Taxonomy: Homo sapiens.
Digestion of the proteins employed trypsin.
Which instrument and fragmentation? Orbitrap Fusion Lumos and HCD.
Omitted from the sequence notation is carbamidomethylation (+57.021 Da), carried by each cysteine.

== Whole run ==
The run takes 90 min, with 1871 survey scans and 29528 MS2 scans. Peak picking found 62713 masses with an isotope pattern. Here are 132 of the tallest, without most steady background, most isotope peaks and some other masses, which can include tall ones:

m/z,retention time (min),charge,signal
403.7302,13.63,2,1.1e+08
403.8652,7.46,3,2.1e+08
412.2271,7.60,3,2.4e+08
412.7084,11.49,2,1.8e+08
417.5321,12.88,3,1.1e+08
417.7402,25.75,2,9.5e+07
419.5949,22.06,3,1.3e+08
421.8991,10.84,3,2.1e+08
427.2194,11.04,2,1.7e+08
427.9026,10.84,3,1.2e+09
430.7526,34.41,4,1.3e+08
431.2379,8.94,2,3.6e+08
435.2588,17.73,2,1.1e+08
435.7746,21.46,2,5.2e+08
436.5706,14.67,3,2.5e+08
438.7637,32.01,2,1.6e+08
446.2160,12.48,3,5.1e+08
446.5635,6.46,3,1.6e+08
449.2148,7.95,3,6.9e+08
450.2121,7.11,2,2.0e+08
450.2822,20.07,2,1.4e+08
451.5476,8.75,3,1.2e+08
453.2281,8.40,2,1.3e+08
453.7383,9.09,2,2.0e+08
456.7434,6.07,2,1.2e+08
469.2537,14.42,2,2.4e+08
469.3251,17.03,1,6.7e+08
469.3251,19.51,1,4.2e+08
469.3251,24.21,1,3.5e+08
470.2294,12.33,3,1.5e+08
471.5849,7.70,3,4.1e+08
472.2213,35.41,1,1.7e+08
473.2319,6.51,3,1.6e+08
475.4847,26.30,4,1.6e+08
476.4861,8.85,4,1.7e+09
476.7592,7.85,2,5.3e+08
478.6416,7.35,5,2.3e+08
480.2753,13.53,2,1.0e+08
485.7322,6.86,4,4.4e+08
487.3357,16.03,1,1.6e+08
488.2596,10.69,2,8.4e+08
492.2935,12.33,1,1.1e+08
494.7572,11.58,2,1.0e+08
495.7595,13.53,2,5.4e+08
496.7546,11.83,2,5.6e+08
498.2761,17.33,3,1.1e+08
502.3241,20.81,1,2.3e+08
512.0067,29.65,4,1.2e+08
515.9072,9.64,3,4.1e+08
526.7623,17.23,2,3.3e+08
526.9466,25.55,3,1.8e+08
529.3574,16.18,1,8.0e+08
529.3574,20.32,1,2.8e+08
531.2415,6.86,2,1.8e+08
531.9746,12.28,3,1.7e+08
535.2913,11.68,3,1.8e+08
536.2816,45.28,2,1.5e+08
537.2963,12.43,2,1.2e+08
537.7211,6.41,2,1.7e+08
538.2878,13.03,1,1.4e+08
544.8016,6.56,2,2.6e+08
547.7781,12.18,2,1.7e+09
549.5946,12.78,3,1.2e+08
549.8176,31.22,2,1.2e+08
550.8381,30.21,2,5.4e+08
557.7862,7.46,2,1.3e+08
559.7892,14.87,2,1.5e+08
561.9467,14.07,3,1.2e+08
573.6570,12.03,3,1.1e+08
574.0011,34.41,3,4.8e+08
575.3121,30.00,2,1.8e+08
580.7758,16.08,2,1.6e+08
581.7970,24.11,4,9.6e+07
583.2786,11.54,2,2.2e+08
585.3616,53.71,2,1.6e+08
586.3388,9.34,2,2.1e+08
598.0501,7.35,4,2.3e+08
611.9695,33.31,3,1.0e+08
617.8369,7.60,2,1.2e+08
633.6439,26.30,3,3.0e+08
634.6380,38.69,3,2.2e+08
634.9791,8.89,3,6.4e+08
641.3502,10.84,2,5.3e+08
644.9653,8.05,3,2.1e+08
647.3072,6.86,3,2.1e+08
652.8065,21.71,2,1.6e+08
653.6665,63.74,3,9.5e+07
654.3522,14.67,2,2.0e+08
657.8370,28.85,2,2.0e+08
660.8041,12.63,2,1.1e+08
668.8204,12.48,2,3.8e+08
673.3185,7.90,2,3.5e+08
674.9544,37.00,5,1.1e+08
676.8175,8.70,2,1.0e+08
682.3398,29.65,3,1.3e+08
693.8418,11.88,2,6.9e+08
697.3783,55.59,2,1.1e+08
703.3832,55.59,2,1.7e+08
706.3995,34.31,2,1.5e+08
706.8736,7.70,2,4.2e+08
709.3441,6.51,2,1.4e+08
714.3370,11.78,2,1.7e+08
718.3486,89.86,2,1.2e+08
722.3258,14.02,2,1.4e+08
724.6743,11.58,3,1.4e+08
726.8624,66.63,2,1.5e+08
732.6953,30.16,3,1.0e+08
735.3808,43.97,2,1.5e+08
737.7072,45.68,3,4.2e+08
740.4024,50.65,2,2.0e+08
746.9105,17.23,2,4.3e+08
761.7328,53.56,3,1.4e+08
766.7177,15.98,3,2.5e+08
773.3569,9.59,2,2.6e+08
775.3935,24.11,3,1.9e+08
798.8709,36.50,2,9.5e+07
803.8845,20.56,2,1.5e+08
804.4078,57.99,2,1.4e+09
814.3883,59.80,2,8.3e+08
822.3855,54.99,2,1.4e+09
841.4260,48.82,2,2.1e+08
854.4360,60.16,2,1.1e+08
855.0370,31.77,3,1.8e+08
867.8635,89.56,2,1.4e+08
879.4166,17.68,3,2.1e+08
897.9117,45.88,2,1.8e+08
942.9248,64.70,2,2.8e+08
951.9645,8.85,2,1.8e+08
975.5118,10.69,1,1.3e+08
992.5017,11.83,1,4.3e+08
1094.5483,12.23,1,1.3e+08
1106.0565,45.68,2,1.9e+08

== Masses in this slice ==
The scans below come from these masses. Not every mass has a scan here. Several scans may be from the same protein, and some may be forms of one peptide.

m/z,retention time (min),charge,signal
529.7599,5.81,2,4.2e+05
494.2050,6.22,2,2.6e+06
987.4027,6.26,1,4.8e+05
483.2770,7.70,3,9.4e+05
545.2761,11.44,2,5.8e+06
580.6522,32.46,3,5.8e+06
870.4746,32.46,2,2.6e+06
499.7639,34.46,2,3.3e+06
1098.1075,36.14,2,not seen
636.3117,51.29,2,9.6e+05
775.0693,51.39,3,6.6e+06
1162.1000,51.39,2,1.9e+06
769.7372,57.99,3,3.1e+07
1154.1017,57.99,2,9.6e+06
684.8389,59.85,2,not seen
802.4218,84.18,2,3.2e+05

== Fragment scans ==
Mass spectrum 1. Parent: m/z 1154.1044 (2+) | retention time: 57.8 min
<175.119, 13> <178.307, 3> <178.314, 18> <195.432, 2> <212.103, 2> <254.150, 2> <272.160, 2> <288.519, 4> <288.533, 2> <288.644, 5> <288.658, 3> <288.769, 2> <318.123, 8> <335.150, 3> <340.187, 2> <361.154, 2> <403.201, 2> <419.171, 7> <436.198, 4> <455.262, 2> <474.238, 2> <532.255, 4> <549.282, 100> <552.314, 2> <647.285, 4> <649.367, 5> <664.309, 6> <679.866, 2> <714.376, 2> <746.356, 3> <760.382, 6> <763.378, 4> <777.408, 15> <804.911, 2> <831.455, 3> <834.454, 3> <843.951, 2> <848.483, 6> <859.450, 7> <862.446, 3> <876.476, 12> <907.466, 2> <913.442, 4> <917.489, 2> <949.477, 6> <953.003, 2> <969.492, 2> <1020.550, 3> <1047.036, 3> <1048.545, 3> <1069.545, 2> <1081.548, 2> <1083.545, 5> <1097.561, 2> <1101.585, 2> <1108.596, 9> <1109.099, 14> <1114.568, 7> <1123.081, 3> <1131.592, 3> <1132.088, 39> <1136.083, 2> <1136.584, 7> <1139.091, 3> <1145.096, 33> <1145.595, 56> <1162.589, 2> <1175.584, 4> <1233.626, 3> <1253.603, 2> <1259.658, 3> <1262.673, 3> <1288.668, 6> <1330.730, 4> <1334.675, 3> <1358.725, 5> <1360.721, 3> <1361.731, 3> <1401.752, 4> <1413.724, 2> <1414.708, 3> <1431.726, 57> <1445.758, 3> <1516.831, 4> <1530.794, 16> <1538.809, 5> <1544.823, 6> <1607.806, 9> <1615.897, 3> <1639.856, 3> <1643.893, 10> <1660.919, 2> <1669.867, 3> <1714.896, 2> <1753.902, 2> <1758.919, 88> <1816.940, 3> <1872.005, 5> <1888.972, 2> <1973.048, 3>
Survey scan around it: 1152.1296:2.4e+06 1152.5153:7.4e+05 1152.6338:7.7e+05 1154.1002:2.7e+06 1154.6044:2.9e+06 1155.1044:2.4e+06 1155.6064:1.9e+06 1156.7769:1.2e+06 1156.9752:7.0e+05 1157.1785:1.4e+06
Best candidate: LTGMAFRVPTANVSVVDLTCR (very high, 99%)
From: Glyceraldehyde-3-phosphate dehydrogenase (GAPDH, P04406)
Peak annotations: y4 (549.28); b17 (1758.92); y13 (1431.73); precursor-H2O²⁺ isotope (1145.60); precursor-H2O²⁺ (1145.10); y14 (1530.79); b7 (777.41); y1 (175.12); b8 (876.48); b16 (1643.89); y2-NH3 (318.12); b8-NH3 (859.45); y3-NH3 (419.17); b7-NH3 (760.38); a8 (848.48); y5 (664.31); b15 (1544.82); y8 (949.48); b18 (1872.01); b13 (1358.73); y5-NH3 (647.29); y3 (436.20); a13 (1330.73); y6 (763.38); y4-NH3 (532.26); a15 (1516.83); y6-NH3 (746.36); a16 (1615.90); y9 (1048.55); b14 (1445.76); y15-NH3 (1669.87); y19²⁺ (1047.04); b12 (1259.66); b19 (1973.05); y16-NH3 (1816.94); y13-NH3 (1414.71); y7 (862.45); y2 (335.15); y11 (1233.63); y12 (1334.68); y10 (1162.59); internal TGMA (361.15); b14-H2O²⁺ (714.38); b3-H2O (254.15); y15²⁺ (843.95); b13²⁺ (679.87); y16²⁺ (917.49); b5 (474.24); b3 (272.16); y13-H2O (1413.72); b4 (403.20); y17²⁺ (953.00); y20²⁺ (1097.56)

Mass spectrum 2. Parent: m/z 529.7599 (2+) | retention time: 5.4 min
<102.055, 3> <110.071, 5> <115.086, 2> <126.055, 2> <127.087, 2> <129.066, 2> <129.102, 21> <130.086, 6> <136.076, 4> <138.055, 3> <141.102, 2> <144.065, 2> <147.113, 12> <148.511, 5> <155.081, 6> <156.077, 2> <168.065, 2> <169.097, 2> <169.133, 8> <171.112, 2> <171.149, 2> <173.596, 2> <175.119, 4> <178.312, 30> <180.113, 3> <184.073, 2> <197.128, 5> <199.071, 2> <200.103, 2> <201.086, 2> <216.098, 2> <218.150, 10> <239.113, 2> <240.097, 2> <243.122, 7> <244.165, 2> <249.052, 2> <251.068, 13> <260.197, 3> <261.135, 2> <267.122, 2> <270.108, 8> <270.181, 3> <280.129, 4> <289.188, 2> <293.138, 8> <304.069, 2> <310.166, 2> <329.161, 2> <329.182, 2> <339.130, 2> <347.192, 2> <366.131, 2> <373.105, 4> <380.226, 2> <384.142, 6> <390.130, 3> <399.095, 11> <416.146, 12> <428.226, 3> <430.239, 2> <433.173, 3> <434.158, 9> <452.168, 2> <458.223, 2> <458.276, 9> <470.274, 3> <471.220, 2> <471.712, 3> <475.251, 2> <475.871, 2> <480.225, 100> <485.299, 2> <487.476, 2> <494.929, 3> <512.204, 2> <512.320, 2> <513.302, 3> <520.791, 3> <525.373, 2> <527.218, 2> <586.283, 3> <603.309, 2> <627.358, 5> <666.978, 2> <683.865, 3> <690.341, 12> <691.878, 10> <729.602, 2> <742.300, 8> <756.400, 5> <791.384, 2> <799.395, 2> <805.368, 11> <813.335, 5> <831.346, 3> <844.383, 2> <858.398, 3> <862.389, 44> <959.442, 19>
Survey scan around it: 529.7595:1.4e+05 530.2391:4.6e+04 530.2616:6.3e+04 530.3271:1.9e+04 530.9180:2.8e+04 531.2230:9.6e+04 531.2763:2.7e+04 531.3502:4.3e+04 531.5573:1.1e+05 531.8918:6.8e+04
Best candidate: VPGDSQQEAK (very high, 99%)
From: Breast carcinoma-amplified sequence 1 (BCAS1, O75363)
Peak annotations: y9²⁺ (480.23); y8 (862.39); y1-H2O (129.10); y9 (959.44); y1 (147.11); y6 (690.34); y7 (805.37); y2 (218.15); internal PGD (270.11); a2 (169.13); y1-NH3 (130.09); internal PG (155.08); b2 (197.13); y5-NH3 (586.28); y9-NH3²⁺ (471.71); immonium E (102.06); y3-H2O (329.18); y4 (475.25); y8-H2O (844.38); y9-H2O²⁺ (471.22); internal PG-CO (127.09); y4-NH3 (458.22); internal SQ (216.10); y3 (347.19); y5 (603.31); internal EA (201.09)

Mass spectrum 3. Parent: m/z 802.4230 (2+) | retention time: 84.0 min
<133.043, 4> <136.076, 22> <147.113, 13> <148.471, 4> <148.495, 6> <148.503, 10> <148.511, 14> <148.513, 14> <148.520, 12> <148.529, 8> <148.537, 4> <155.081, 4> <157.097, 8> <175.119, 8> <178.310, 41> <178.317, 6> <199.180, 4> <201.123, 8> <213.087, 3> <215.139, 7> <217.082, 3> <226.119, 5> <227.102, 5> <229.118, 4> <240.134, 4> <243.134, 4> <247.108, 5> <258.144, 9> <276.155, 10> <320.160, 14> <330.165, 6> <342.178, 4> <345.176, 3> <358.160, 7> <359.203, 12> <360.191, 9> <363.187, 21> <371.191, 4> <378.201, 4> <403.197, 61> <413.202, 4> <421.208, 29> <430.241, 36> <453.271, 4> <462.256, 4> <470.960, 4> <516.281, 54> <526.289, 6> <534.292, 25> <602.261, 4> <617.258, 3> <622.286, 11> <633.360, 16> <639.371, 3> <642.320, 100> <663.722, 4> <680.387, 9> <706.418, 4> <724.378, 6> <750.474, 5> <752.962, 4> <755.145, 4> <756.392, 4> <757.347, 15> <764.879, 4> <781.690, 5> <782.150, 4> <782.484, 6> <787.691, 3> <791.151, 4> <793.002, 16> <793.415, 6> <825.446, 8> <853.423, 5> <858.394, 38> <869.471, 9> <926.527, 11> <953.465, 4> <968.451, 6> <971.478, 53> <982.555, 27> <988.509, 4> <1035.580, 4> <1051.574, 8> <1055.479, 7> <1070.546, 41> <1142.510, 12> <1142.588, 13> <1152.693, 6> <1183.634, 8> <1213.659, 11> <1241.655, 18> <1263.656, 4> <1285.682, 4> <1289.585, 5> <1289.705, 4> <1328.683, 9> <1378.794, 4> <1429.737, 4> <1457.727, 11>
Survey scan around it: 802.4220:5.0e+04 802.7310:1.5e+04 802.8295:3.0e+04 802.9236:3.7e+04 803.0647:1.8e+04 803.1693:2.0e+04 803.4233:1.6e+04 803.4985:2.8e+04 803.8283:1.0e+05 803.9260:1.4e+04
Best candidate: [+42.0106]-SDILRELLCVSEK (very high, 99%)
From: Inositol polyphosphate 1-phosphatase (INPP1, P49441)
Peak annotations: b8 (982.56); y3 (363.19); b10 (1241.66); b9 (1142.59); y1 (147.11); b12 (1457.73); y5 (622.29); a10 (1213.66); y2 (276.16); y11²⁺ (680.39); b7 (869.47); y2-H2O (258.14); b11 (1328.68); b3 (358.16); precursor-H2O²⁺ (793.42); a3 (330.17); y4 (462.26); immonium C(cam) (133.04); a12 (1429.74); b6 (756.39); y3-H2O (345.18); a2 (217.08)

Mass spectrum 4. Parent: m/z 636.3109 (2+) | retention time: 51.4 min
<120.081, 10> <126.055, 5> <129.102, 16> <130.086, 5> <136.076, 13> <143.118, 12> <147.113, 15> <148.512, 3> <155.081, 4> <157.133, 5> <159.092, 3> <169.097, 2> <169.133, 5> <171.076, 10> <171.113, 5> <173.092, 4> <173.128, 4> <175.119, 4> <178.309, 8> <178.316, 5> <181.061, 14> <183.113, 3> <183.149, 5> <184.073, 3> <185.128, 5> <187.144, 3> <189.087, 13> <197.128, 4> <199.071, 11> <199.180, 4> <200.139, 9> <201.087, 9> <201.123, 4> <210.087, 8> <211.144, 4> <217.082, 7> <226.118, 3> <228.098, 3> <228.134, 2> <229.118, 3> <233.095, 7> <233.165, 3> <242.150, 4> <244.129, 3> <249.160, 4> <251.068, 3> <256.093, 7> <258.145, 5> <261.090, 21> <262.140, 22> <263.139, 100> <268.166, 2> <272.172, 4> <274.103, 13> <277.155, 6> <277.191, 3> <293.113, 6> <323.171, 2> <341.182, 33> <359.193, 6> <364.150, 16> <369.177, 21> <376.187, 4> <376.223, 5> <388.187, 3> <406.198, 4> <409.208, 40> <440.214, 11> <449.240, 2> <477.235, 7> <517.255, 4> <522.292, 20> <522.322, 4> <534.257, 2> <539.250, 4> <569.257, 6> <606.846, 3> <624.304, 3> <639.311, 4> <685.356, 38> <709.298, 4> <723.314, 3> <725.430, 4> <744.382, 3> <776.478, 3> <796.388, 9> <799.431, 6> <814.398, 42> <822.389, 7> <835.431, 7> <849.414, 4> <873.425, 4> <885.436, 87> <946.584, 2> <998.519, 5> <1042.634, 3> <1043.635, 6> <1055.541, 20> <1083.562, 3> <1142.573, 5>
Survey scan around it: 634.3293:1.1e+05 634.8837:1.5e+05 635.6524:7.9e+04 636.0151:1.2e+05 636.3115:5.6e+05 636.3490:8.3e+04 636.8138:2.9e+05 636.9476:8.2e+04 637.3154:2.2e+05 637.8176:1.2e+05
Best candidate: ESGLAEYLFDK (very high, 99%)
From: Ferritin heavy chain (FTH1, P02794)
Peak annotations: y7 (885.44); y6 (814.40); y3 (409.21); y5 (685.36); y2 (262.14); b4-H2O (369.18); y4 (522.29); y9 (1055.54); internal AEY (364.15); y1-H2O (129.10); y1 (147.11); b3 (274.10); a2 (189.09); immonium Y (136.08); internal GL-CO (143.12); b2-H2O (199.07); b5-H2O (440.21); immonium F (120.08); y6-H2O (796.39); internal AE (201.09); b3-H2O (256.09); internal LAEY (477.24); b2 (217.08); internal YL (277.16); internal EY (293.11); b6-H2O (569.26); internal LA-CO (157.13); y10 (1142.57); internal GL (171.11); y1-NH3 (130.09); internal LA (185.13); y8 (998.52); internal SGL (258.15); internal EYL (406.20); internal AE-CO (173.09); internal LFD (376.19); internal YLFD (539.25); internal YL-CO (249.16); internal GLA (242.15); y2-H2O (244.13); internal EYL-H2O (388.19)

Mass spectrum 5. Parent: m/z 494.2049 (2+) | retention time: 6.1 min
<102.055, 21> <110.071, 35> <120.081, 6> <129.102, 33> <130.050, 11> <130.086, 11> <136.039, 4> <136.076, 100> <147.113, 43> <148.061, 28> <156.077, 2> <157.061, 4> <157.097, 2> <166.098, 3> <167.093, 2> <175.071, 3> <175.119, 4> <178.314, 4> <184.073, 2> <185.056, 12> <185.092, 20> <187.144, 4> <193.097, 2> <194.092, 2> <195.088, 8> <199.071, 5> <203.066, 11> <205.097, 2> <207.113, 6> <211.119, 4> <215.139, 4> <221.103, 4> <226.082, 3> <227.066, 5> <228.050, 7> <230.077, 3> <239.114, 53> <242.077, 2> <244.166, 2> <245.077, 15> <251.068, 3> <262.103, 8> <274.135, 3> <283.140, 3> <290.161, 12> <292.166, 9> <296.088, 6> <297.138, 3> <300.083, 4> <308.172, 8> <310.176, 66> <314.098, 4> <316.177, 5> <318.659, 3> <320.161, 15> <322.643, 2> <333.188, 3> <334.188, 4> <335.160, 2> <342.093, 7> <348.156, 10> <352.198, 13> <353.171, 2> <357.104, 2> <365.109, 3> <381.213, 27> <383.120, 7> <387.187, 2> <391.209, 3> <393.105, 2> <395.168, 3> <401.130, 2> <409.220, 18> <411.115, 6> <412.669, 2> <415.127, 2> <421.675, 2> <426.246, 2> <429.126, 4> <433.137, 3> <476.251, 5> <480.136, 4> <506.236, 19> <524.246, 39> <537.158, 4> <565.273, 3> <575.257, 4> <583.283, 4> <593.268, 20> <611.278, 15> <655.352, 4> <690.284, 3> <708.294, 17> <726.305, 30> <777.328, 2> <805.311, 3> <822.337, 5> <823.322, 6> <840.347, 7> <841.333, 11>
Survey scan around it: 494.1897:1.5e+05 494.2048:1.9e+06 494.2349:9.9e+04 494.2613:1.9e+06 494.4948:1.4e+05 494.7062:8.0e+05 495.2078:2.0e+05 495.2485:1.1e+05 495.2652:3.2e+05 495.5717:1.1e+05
Best candidate: HTLGDSDNE (very high, 99%)
From: Ferritin heavy chain (FTH1, P02794)
Peak annotations: b2 (239.11); b5 (524.25); immonium H (110.07); b7 (726.31); y1 (148.06); immonium E (102.06); b6-H2O (593.27); b5-H2O (506.24); b4 (409.22); b7-H2O (708.29); b6 (611.28); y2-NH3 (245.08); b3 (352.20); y1-H2O (130.05); y2 (262.10); b8 (840.35); b8-NH3 (823.32); b8-H2O (822.34); b2-H2O (221.10); a2 (211.12); a6 (583.28); b3-H2O (334.19); b4-H2O (391.21); b6-H2O²⁺ (297.14); internal TLGD (387.19)

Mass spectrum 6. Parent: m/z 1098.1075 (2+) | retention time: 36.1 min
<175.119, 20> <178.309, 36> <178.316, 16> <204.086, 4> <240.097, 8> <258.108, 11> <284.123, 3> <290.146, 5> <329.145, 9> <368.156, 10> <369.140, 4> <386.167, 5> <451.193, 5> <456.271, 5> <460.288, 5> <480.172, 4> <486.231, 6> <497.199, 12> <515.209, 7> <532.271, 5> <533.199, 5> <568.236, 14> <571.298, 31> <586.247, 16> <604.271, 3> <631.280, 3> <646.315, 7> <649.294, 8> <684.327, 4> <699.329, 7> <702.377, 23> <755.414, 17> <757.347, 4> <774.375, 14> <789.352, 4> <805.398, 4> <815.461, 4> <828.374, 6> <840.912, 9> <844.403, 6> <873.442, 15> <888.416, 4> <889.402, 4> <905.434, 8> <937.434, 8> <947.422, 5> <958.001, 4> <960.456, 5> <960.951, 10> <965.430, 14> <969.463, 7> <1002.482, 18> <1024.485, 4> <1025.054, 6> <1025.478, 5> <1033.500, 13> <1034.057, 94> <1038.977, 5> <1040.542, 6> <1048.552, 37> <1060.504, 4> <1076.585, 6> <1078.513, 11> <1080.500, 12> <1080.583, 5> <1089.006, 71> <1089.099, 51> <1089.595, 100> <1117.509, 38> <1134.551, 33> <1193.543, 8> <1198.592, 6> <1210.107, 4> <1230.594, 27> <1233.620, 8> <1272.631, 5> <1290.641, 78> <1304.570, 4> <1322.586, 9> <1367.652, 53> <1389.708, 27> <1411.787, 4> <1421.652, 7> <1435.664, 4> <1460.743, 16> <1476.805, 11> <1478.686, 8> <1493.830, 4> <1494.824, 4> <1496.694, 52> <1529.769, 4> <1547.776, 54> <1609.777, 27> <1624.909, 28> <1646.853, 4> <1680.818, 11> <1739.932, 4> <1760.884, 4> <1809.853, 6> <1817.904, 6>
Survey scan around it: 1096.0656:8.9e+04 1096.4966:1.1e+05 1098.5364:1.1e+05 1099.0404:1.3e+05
Best candidate: LWRDGRGALQNIIPASTGAAK (high, 90%)
From: Glyceraldehyde-3-phosphate dehydrogenase (GAPDH, P04406)
Peak annotations: precursor-NH3²⁺ (1089.60); precursor-H2O²⁺ (1089.10); b4 (571.30); y17 (1624.91); y8 (702.38); b13-NH3 (1476.81); b20²⁺ (1025.05); b3 (456.27); b13 isotope (1494.82); y18 (1739.93); b13 (1493.83); y15 (1411.79); y9 (815.46)

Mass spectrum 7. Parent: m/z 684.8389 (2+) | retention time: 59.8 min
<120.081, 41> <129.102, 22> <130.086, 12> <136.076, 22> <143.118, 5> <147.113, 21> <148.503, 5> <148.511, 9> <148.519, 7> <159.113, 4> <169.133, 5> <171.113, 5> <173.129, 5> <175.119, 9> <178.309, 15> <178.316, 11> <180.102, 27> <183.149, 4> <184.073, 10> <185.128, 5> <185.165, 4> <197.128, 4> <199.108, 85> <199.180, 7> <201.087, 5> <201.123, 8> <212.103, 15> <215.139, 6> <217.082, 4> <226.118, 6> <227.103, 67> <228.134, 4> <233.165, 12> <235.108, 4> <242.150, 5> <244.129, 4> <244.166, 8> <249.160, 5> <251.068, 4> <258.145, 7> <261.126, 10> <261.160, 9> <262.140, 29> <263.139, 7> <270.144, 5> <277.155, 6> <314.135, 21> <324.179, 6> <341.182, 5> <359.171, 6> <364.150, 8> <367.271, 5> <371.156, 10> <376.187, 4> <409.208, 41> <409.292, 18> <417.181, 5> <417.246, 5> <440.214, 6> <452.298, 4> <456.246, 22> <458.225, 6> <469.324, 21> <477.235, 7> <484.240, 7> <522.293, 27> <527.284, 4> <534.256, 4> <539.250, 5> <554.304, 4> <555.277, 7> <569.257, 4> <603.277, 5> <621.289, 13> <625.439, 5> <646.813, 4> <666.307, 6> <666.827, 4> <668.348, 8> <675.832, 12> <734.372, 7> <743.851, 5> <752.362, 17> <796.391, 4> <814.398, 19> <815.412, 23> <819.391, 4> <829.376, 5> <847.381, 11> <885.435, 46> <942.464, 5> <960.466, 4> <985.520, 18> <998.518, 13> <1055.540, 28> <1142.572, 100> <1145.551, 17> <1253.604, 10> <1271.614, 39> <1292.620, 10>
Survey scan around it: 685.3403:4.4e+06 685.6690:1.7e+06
Compared with scan 4, the neutral mass is about 97.06 Da heavier. Recurring here: scan 4's y2, y3, y4, y6, y7, y8, y9 and y10. Moved by the same mass: that scan's b2 to 314.14 (b3 here), b3 to 371.16 (b4 here).
Best candidate: PESGLAEYLFDK (very high, 99%)
From: Ferritin heavy chain (FTH1, P02794)
Peak annotations: y10 (1142.57); a2 (199.11); b2 (227.10); y7 (885.44); y3 (409.21); immonium F (120.08); y11 (1271.61); y2 (262.14); y9 (1055.54); y4 (522.29); a5 (456.25); y1-H2O (129.10); immonium Y (136.08); y1 (147.11); b3 (314.14); y6 (814.40); y8 (998.52); precursor-H2O²⁺ (675.83); y1-NH3 (130.09); internal LF-CO (233.17); b8 (847.38); b4 (371.16); y11-H2O (1253.60); internal LF (261.16); internal AEY (364.15); b6 (555.28); b5 (484.24); internal LAEY (477.24); internal SGL (258.15); internal YL (277.16); b7-H2O (666.31); internal AE (201.09); internal GLA (242.15); internal GL-CO (143.12); internal GL (171.11); internal YLFD (539.25); b9-H2O (942.46); internal YL-CO (249.16); b8-H2O (829.38); internal LA (185.13); b9 (960.47); y2-H2O (244.13); internal LFD (376.19); a6 (527.28); y6-H2O (796.39); a8 (819.39); internal ES (217.08)

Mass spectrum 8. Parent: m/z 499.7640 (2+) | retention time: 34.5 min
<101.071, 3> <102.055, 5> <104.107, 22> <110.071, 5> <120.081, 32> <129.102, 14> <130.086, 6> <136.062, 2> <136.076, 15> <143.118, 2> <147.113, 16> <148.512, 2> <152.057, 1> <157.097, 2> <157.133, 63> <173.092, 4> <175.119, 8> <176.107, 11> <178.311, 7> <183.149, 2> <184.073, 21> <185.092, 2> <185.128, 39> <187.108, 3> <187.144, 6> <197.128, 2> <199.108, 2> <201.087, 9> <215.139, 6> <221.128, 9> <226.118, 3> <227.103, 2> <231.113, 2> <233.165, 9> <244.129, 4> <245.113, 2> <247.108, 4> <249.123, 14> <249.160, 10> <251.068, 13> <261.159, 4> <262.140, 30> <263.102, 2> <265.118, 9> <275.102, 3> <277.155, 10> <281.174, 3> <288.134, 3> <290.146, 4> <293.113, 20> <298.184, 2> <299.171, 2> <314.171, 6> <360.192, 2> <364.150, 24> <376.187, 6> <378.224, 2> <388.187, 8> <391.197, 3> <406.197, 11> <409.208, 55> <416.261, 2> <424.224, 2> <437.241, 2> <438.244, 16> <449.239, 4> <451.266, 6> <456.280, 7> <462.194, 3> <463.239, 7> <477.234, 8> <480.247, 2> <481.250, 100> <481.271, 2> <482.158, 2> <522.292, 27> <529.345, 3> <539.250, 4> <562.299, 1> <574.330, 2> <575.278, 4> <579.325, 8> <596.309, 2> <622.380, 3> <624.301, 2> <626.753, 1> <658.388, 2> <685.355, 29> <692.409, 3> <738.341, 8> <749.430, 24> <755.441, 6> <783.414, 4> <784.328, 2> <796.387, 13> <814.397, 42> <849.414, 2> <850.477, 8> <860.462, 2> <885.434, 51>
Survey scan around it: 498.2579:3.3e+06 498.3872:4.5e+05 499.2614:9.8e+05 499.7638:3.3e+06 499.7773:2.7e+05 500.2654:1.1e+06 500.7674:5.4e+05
Relative to scan 4, this peptide measures about 273.09 Da lighter. Shared peaks include that scan's y1, y2, y3, y4, y5, y6 and y7.
Best candidate: LAEYLFDK (very high, 99%)
From: Ferritin heavy chain (FTH1, P02794) (or a close relative)
Peak annotations: a2 (157.13); y3 (409.21); y7 (885.43); y6 (814.40); b2 (185.13); immonium F (120.08); y2 (262.14); y5 (685.36); y4 (522.29); internal AEY (364.15); internal EY (293.11); y1 (147.11); immonium Y (136.08); y1-H2O (129.10); y6-H2O (796.39); internal EYL (406.20); internal YL (277.16); internal YL-CO (249.16); internal EY-CO (265.12); internal AE (201.09); internal LF-CO (233.17); b4 (477.23); internal EYL-H2O (388.19); b3 (314.17); y1-NH3 (130.09); internal LFD (376.19); immonium E (102.06); y2-H2O (244.13); internal LF (261.16); internal AE-CO (173.09); internal YLFD (539.25); a4 (449.24); internal EY-H2O (275.10); y3-H2O (391.20); internal FD (263.10); internal YLF (424.22); y2-NH3 (245.11)

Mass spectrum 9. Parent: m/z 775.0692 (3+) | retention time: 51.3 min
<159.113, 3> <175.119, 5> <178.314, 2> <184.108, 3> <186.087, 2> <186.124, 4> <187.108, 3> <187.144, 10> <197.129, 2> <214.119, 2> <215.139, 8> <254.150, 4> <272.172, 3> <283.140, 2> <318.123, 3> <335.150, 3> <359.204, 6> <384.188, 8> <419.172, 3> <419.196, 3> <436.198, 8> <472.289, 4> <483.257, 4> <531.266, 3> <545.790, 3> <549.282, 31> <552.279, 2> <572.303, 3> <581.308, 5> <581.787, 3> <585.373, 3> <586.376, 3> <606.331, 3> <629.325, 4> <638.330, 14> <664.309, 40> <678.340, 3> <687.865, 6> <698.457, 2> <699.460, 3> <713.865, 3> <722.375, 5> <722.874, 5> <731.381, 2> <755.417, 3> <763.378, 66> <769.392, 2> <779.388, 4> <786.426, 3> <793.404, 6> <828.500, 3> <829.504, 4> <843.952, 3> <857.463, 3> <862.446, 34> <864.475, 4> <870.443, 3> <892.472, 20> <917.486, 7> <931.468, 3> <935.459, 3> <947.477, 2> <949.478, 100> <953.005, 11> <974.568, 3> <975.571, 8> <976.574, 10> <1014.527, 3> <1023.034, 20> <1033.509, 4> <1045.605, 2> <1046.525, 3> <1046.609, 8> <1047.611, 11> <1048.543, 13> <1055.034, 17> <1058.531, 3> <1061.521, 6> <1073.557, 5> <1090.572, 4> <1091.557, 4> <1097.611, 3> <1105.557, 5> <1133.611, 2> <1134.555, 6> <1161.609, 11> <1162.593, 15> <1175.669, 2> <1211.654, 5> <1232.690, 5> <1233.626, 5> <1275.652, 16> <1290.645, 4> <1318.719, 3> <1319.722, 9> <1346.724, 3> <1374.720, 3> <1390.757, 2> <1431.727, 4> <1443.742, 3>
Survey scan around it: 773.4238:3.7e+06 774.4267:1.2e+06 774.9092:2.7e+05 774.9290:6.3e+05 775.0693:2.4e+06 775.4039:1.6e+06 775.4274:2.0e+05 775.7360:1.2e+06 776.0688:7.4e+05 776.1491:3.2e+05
Compared with scan 1, the neutral mass is about 15.99 Da heavier. Shared peaks include scan 1's y8, y9, y10, y11, y13, y15²⁺, y16²⁺ and y17²⁺. Shifted by that mass: scan 1's b4 to 419.20, b7 to 793.40, b8 to 892.47, b12 to 1275.65, b13 to 1374.72.
Best candidate: LTGM[+15.9949]AFRVPTANVSVVDLTCR (very high, 99%)
From: Glyceraldehyde-3-phosphate dehydrogenase (GAPDH, P04406)
Peak annotations: y8 (949.48); y6 (763.38); y5 (664.31); y7 (862.45); y4 (549.28); b8 (892.47); y19-CH4SO²⁺ (1023.03); y19²⁺ (1055.03); b12 (1275.65); y10 (1162.59); b12²⁺ (638.33); y9 (1048.54); b11 (1161.61); y17²⁺ (953.01); a2 (187.14); b2 (215.14); y3 (436.20); internal PTAN (384.19); y16²⁺ (917.49); b7 (793.40); b13²⁺ (687.87); y20-CH4SO²⁺ (1073.56); b14-NH3²⁺ (722.87); b12-CH4SO (1211.65); y20²⁺ (1105.56); b14-H2O²⁺ (722.38); y11 (1233.63); y1 (175.12); b11²⁺ (581.31); internal PTANV (483.26); a8 (864.48); b10 (1090.57); internal NV-CO (186.12); y13 (1431.73); b12-H2O²⁺ (629.33); b3-H2O (254.15); internal VS (187.11); internal VS-CO (159.11); b13 (1374.72); y8-H2O (931.47); y15²⁺ (843.95); b11-CH4SO (1097.61); b10²⁺ (545.79); b11-H2O²⁺ (572.30); y19-NH3²⁺ (1046.53); y2-NH3 (318.12); a13 (1346.72); b4 (419.20); b14-H2O (1443.74); y2 (335.15); y3-NH3 (419.17); b2-H2O (197.13); internal AN (186.09); precursor-NH3³⁺ (769.39); internal NV (214.12); a11 (1133.61); b14²⁺ (731.38)

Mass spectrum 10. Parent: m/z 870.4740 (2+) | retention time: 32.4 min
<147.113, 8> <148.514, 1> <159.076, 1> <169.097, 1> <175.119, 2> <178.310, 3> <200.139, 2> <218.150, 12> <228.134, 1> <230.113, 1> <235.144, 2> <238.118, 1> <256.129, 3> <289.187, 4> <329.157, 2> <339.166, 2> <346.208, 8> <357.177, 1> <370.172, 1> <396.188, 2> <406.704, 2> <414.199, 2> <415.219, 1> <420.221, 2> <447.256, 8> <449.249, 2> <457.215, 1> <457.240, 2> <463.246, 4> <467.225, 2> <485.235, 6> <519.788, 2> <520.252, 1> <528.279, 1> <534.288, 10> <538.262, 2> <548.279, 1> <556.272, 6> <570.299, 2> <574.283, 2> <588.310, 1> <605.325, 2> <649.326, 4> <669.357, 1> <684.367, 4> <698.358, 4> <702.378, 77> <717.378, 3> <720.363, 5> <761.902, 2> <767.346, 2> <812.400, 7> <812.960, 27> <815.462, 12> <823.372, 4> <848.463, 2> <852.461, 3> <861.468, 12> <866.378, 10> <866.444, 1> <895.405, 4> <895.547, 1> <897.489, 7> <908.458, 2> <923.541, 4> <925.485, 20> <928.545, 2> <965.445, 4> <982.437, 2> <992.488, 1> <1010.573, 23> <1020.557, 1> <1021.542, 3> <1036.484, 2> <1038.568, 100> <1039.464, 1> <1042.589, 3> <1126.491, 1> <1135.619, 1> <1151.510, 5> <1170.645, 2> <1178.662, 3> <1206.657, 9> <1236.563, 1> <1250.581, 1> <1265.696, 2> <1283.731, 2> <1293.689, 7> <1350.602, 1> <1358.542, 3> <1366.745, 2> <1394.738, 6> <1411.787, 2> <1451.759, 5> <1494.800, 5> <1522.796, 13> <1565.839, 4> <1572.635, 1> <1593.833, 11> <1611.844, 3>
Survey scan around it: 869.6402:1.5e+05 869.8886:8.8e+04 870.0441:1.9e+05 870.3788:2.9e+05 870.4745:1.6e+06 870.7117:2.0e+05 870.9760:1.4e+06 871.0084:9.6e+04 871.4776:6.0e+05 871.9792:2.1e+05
Relative to scan 6, the neutral mass is about 455.27 Da lighter. The peaks in common include that scan's y8, y9 and y15. Shifted by that mass: that scan's b13 to 1038.57 (b10 here).
Best candidate: DGRGALQNIIPASTGAAK (very high, 99%)
From: Glyceraldehyde-3-phosphate dehydrogenase (GAPDH, P04406)
Peak annotations: b10 (1038.57); y8 (702.38); y17²⁺ (812.96); a10 (1010.57); b9 (925.49); b16 (1522.80); y2 (218.15); y9 (815.46); precursor-H2O²⁺ (861.47); b17 (1593.83); y6 (534.29); b12 (1206.66); y4 (346.21); y1 (147.11); y5 (447.26); b13 (1293.69); a9 (897.49); b8 (812.40); internal PASTGA (485.24); b14 (1394.74); b15 (1451.76); a16 (1494.80); y3 (289.19); b7 (698.36); y8-H2O (684.37); b9²⁺ (463.25); a17 (1565.84); y11 (1042.59); b15-H2O²⁺ (717.38); b10-NH3 (1021.54); internal PAS (256.13); a12 (1178.66); y7 (605.33); y15 (1411.79); b3 (329.16); y2-H2O (200.14); b9-NH3 (908.46); b6 (570.30); y10 (928.55); b10²⁺ (519.79); a14 (1366.75); internal PASTG (414.20); y12 (1170.65); y13 (1283.73); b16²⁺ (761.90); a13 (1265.70); internal PAST (357.18); internal PA (169.10); internal TGA (230.11); b10-H2O (1020.56); internal PAS-H2O (238.12); internal NI (228.13); b11 (1135.62); b5 (457.22); internal AS (159.08)

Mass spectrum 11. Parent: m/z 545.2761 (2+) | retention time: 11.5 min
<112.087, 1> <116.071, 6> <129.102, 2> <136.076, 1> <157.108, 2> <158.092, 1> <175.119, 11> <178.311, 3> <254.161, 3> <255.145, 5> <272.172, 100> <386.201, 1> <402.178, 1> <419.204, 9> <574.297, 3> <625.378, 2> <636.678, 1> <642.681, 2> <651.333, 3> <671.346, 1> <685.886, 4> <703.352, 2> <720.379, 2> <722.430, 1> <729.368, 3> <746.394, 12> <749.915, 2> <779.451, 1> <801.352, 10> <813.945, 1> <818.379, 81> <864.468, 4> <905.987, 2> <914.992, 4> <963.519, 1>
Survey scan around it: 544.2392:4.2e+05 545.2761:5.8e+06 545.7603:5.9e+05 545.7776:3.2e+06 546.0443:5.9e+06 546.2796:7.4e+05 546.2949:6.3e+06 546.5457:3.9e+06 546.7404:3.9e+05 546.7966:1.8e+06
Best candidate: RFDGVQDPR (very high, 99%)
From: Membrane-associated progesterone receptor component 1 (PGRMC1, O00264)
Peak annotations: y2 (272.17); b7 (818.38); y1 (175.12); b7-NH3 (801.35); b3 (419.20); y2-NH3 (255.15); y2-H2O (254.16); b6 (703.35); y1-H2O (157.11); y6 (671.35); b3-NH3 (402.18); y1-NH3 (158.09); immonium R-NH3 (112.09)

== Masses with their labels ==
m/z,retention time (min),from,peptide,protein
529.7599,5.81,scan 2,VPGDSQQEAK,BCAS1
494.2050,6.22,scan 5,HTLGDSDNE,FTH1
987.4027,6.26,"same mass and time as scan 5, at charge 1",HTLGDSDNE,FTH1
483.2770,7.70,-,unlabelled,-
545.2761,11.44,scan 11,RFDGVQDPR,PGRMC1
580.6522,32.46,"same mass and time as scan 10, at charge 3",DGRGALQNIIPASTGAAK,GAPDH
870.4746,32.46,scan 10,DGRGALQNIIPASTGAAK,GAPDH
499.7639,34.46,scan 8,LAEYLFDK,FTH1 (or a close relative)
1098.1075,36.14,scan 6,LWRDGRGALQNIIPASTGAAK,GAPDH
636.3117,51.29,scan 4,ESGLAEYLFDK,FTH1
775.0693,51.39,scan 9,LTGM[+15.9949]AFRVPTANVSVVDLTCR,GAPDH
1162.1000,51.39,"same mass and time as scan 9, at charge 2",LTGM[+15.9949]AFRVPTANVSVVDLTCR,GAPDH
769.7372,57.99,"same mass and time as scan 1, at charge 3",LTGMAFRVPTANVSVVDLTCR,GAPDH
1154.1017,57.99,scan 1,LTGMAFRVPTANVSVVDLTCR,GAPDH
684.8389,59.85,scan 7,PESGLAEYLFDK,FTH1
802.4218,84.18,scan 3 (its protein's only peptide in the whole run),[+42.0106]-SDILRELLCVSEK,INPP1 (rests on one peptide)

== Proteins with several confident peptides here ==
- Scans 1, 6, 9 and 10: 3 peptides of Glyceraldehyde-3-phosphate dehydrogenase (GAPDH, P04406). These scans cover residues 195-215 and 228-248 of its 335 residues.
- Scans 4, 5, 7 and 8: 4 peptides of Ferritin heavy chain (FTH1, P02794). These scans cover residues 162-182 of its 183 residues. 1 of the peptides could also come from a close relative.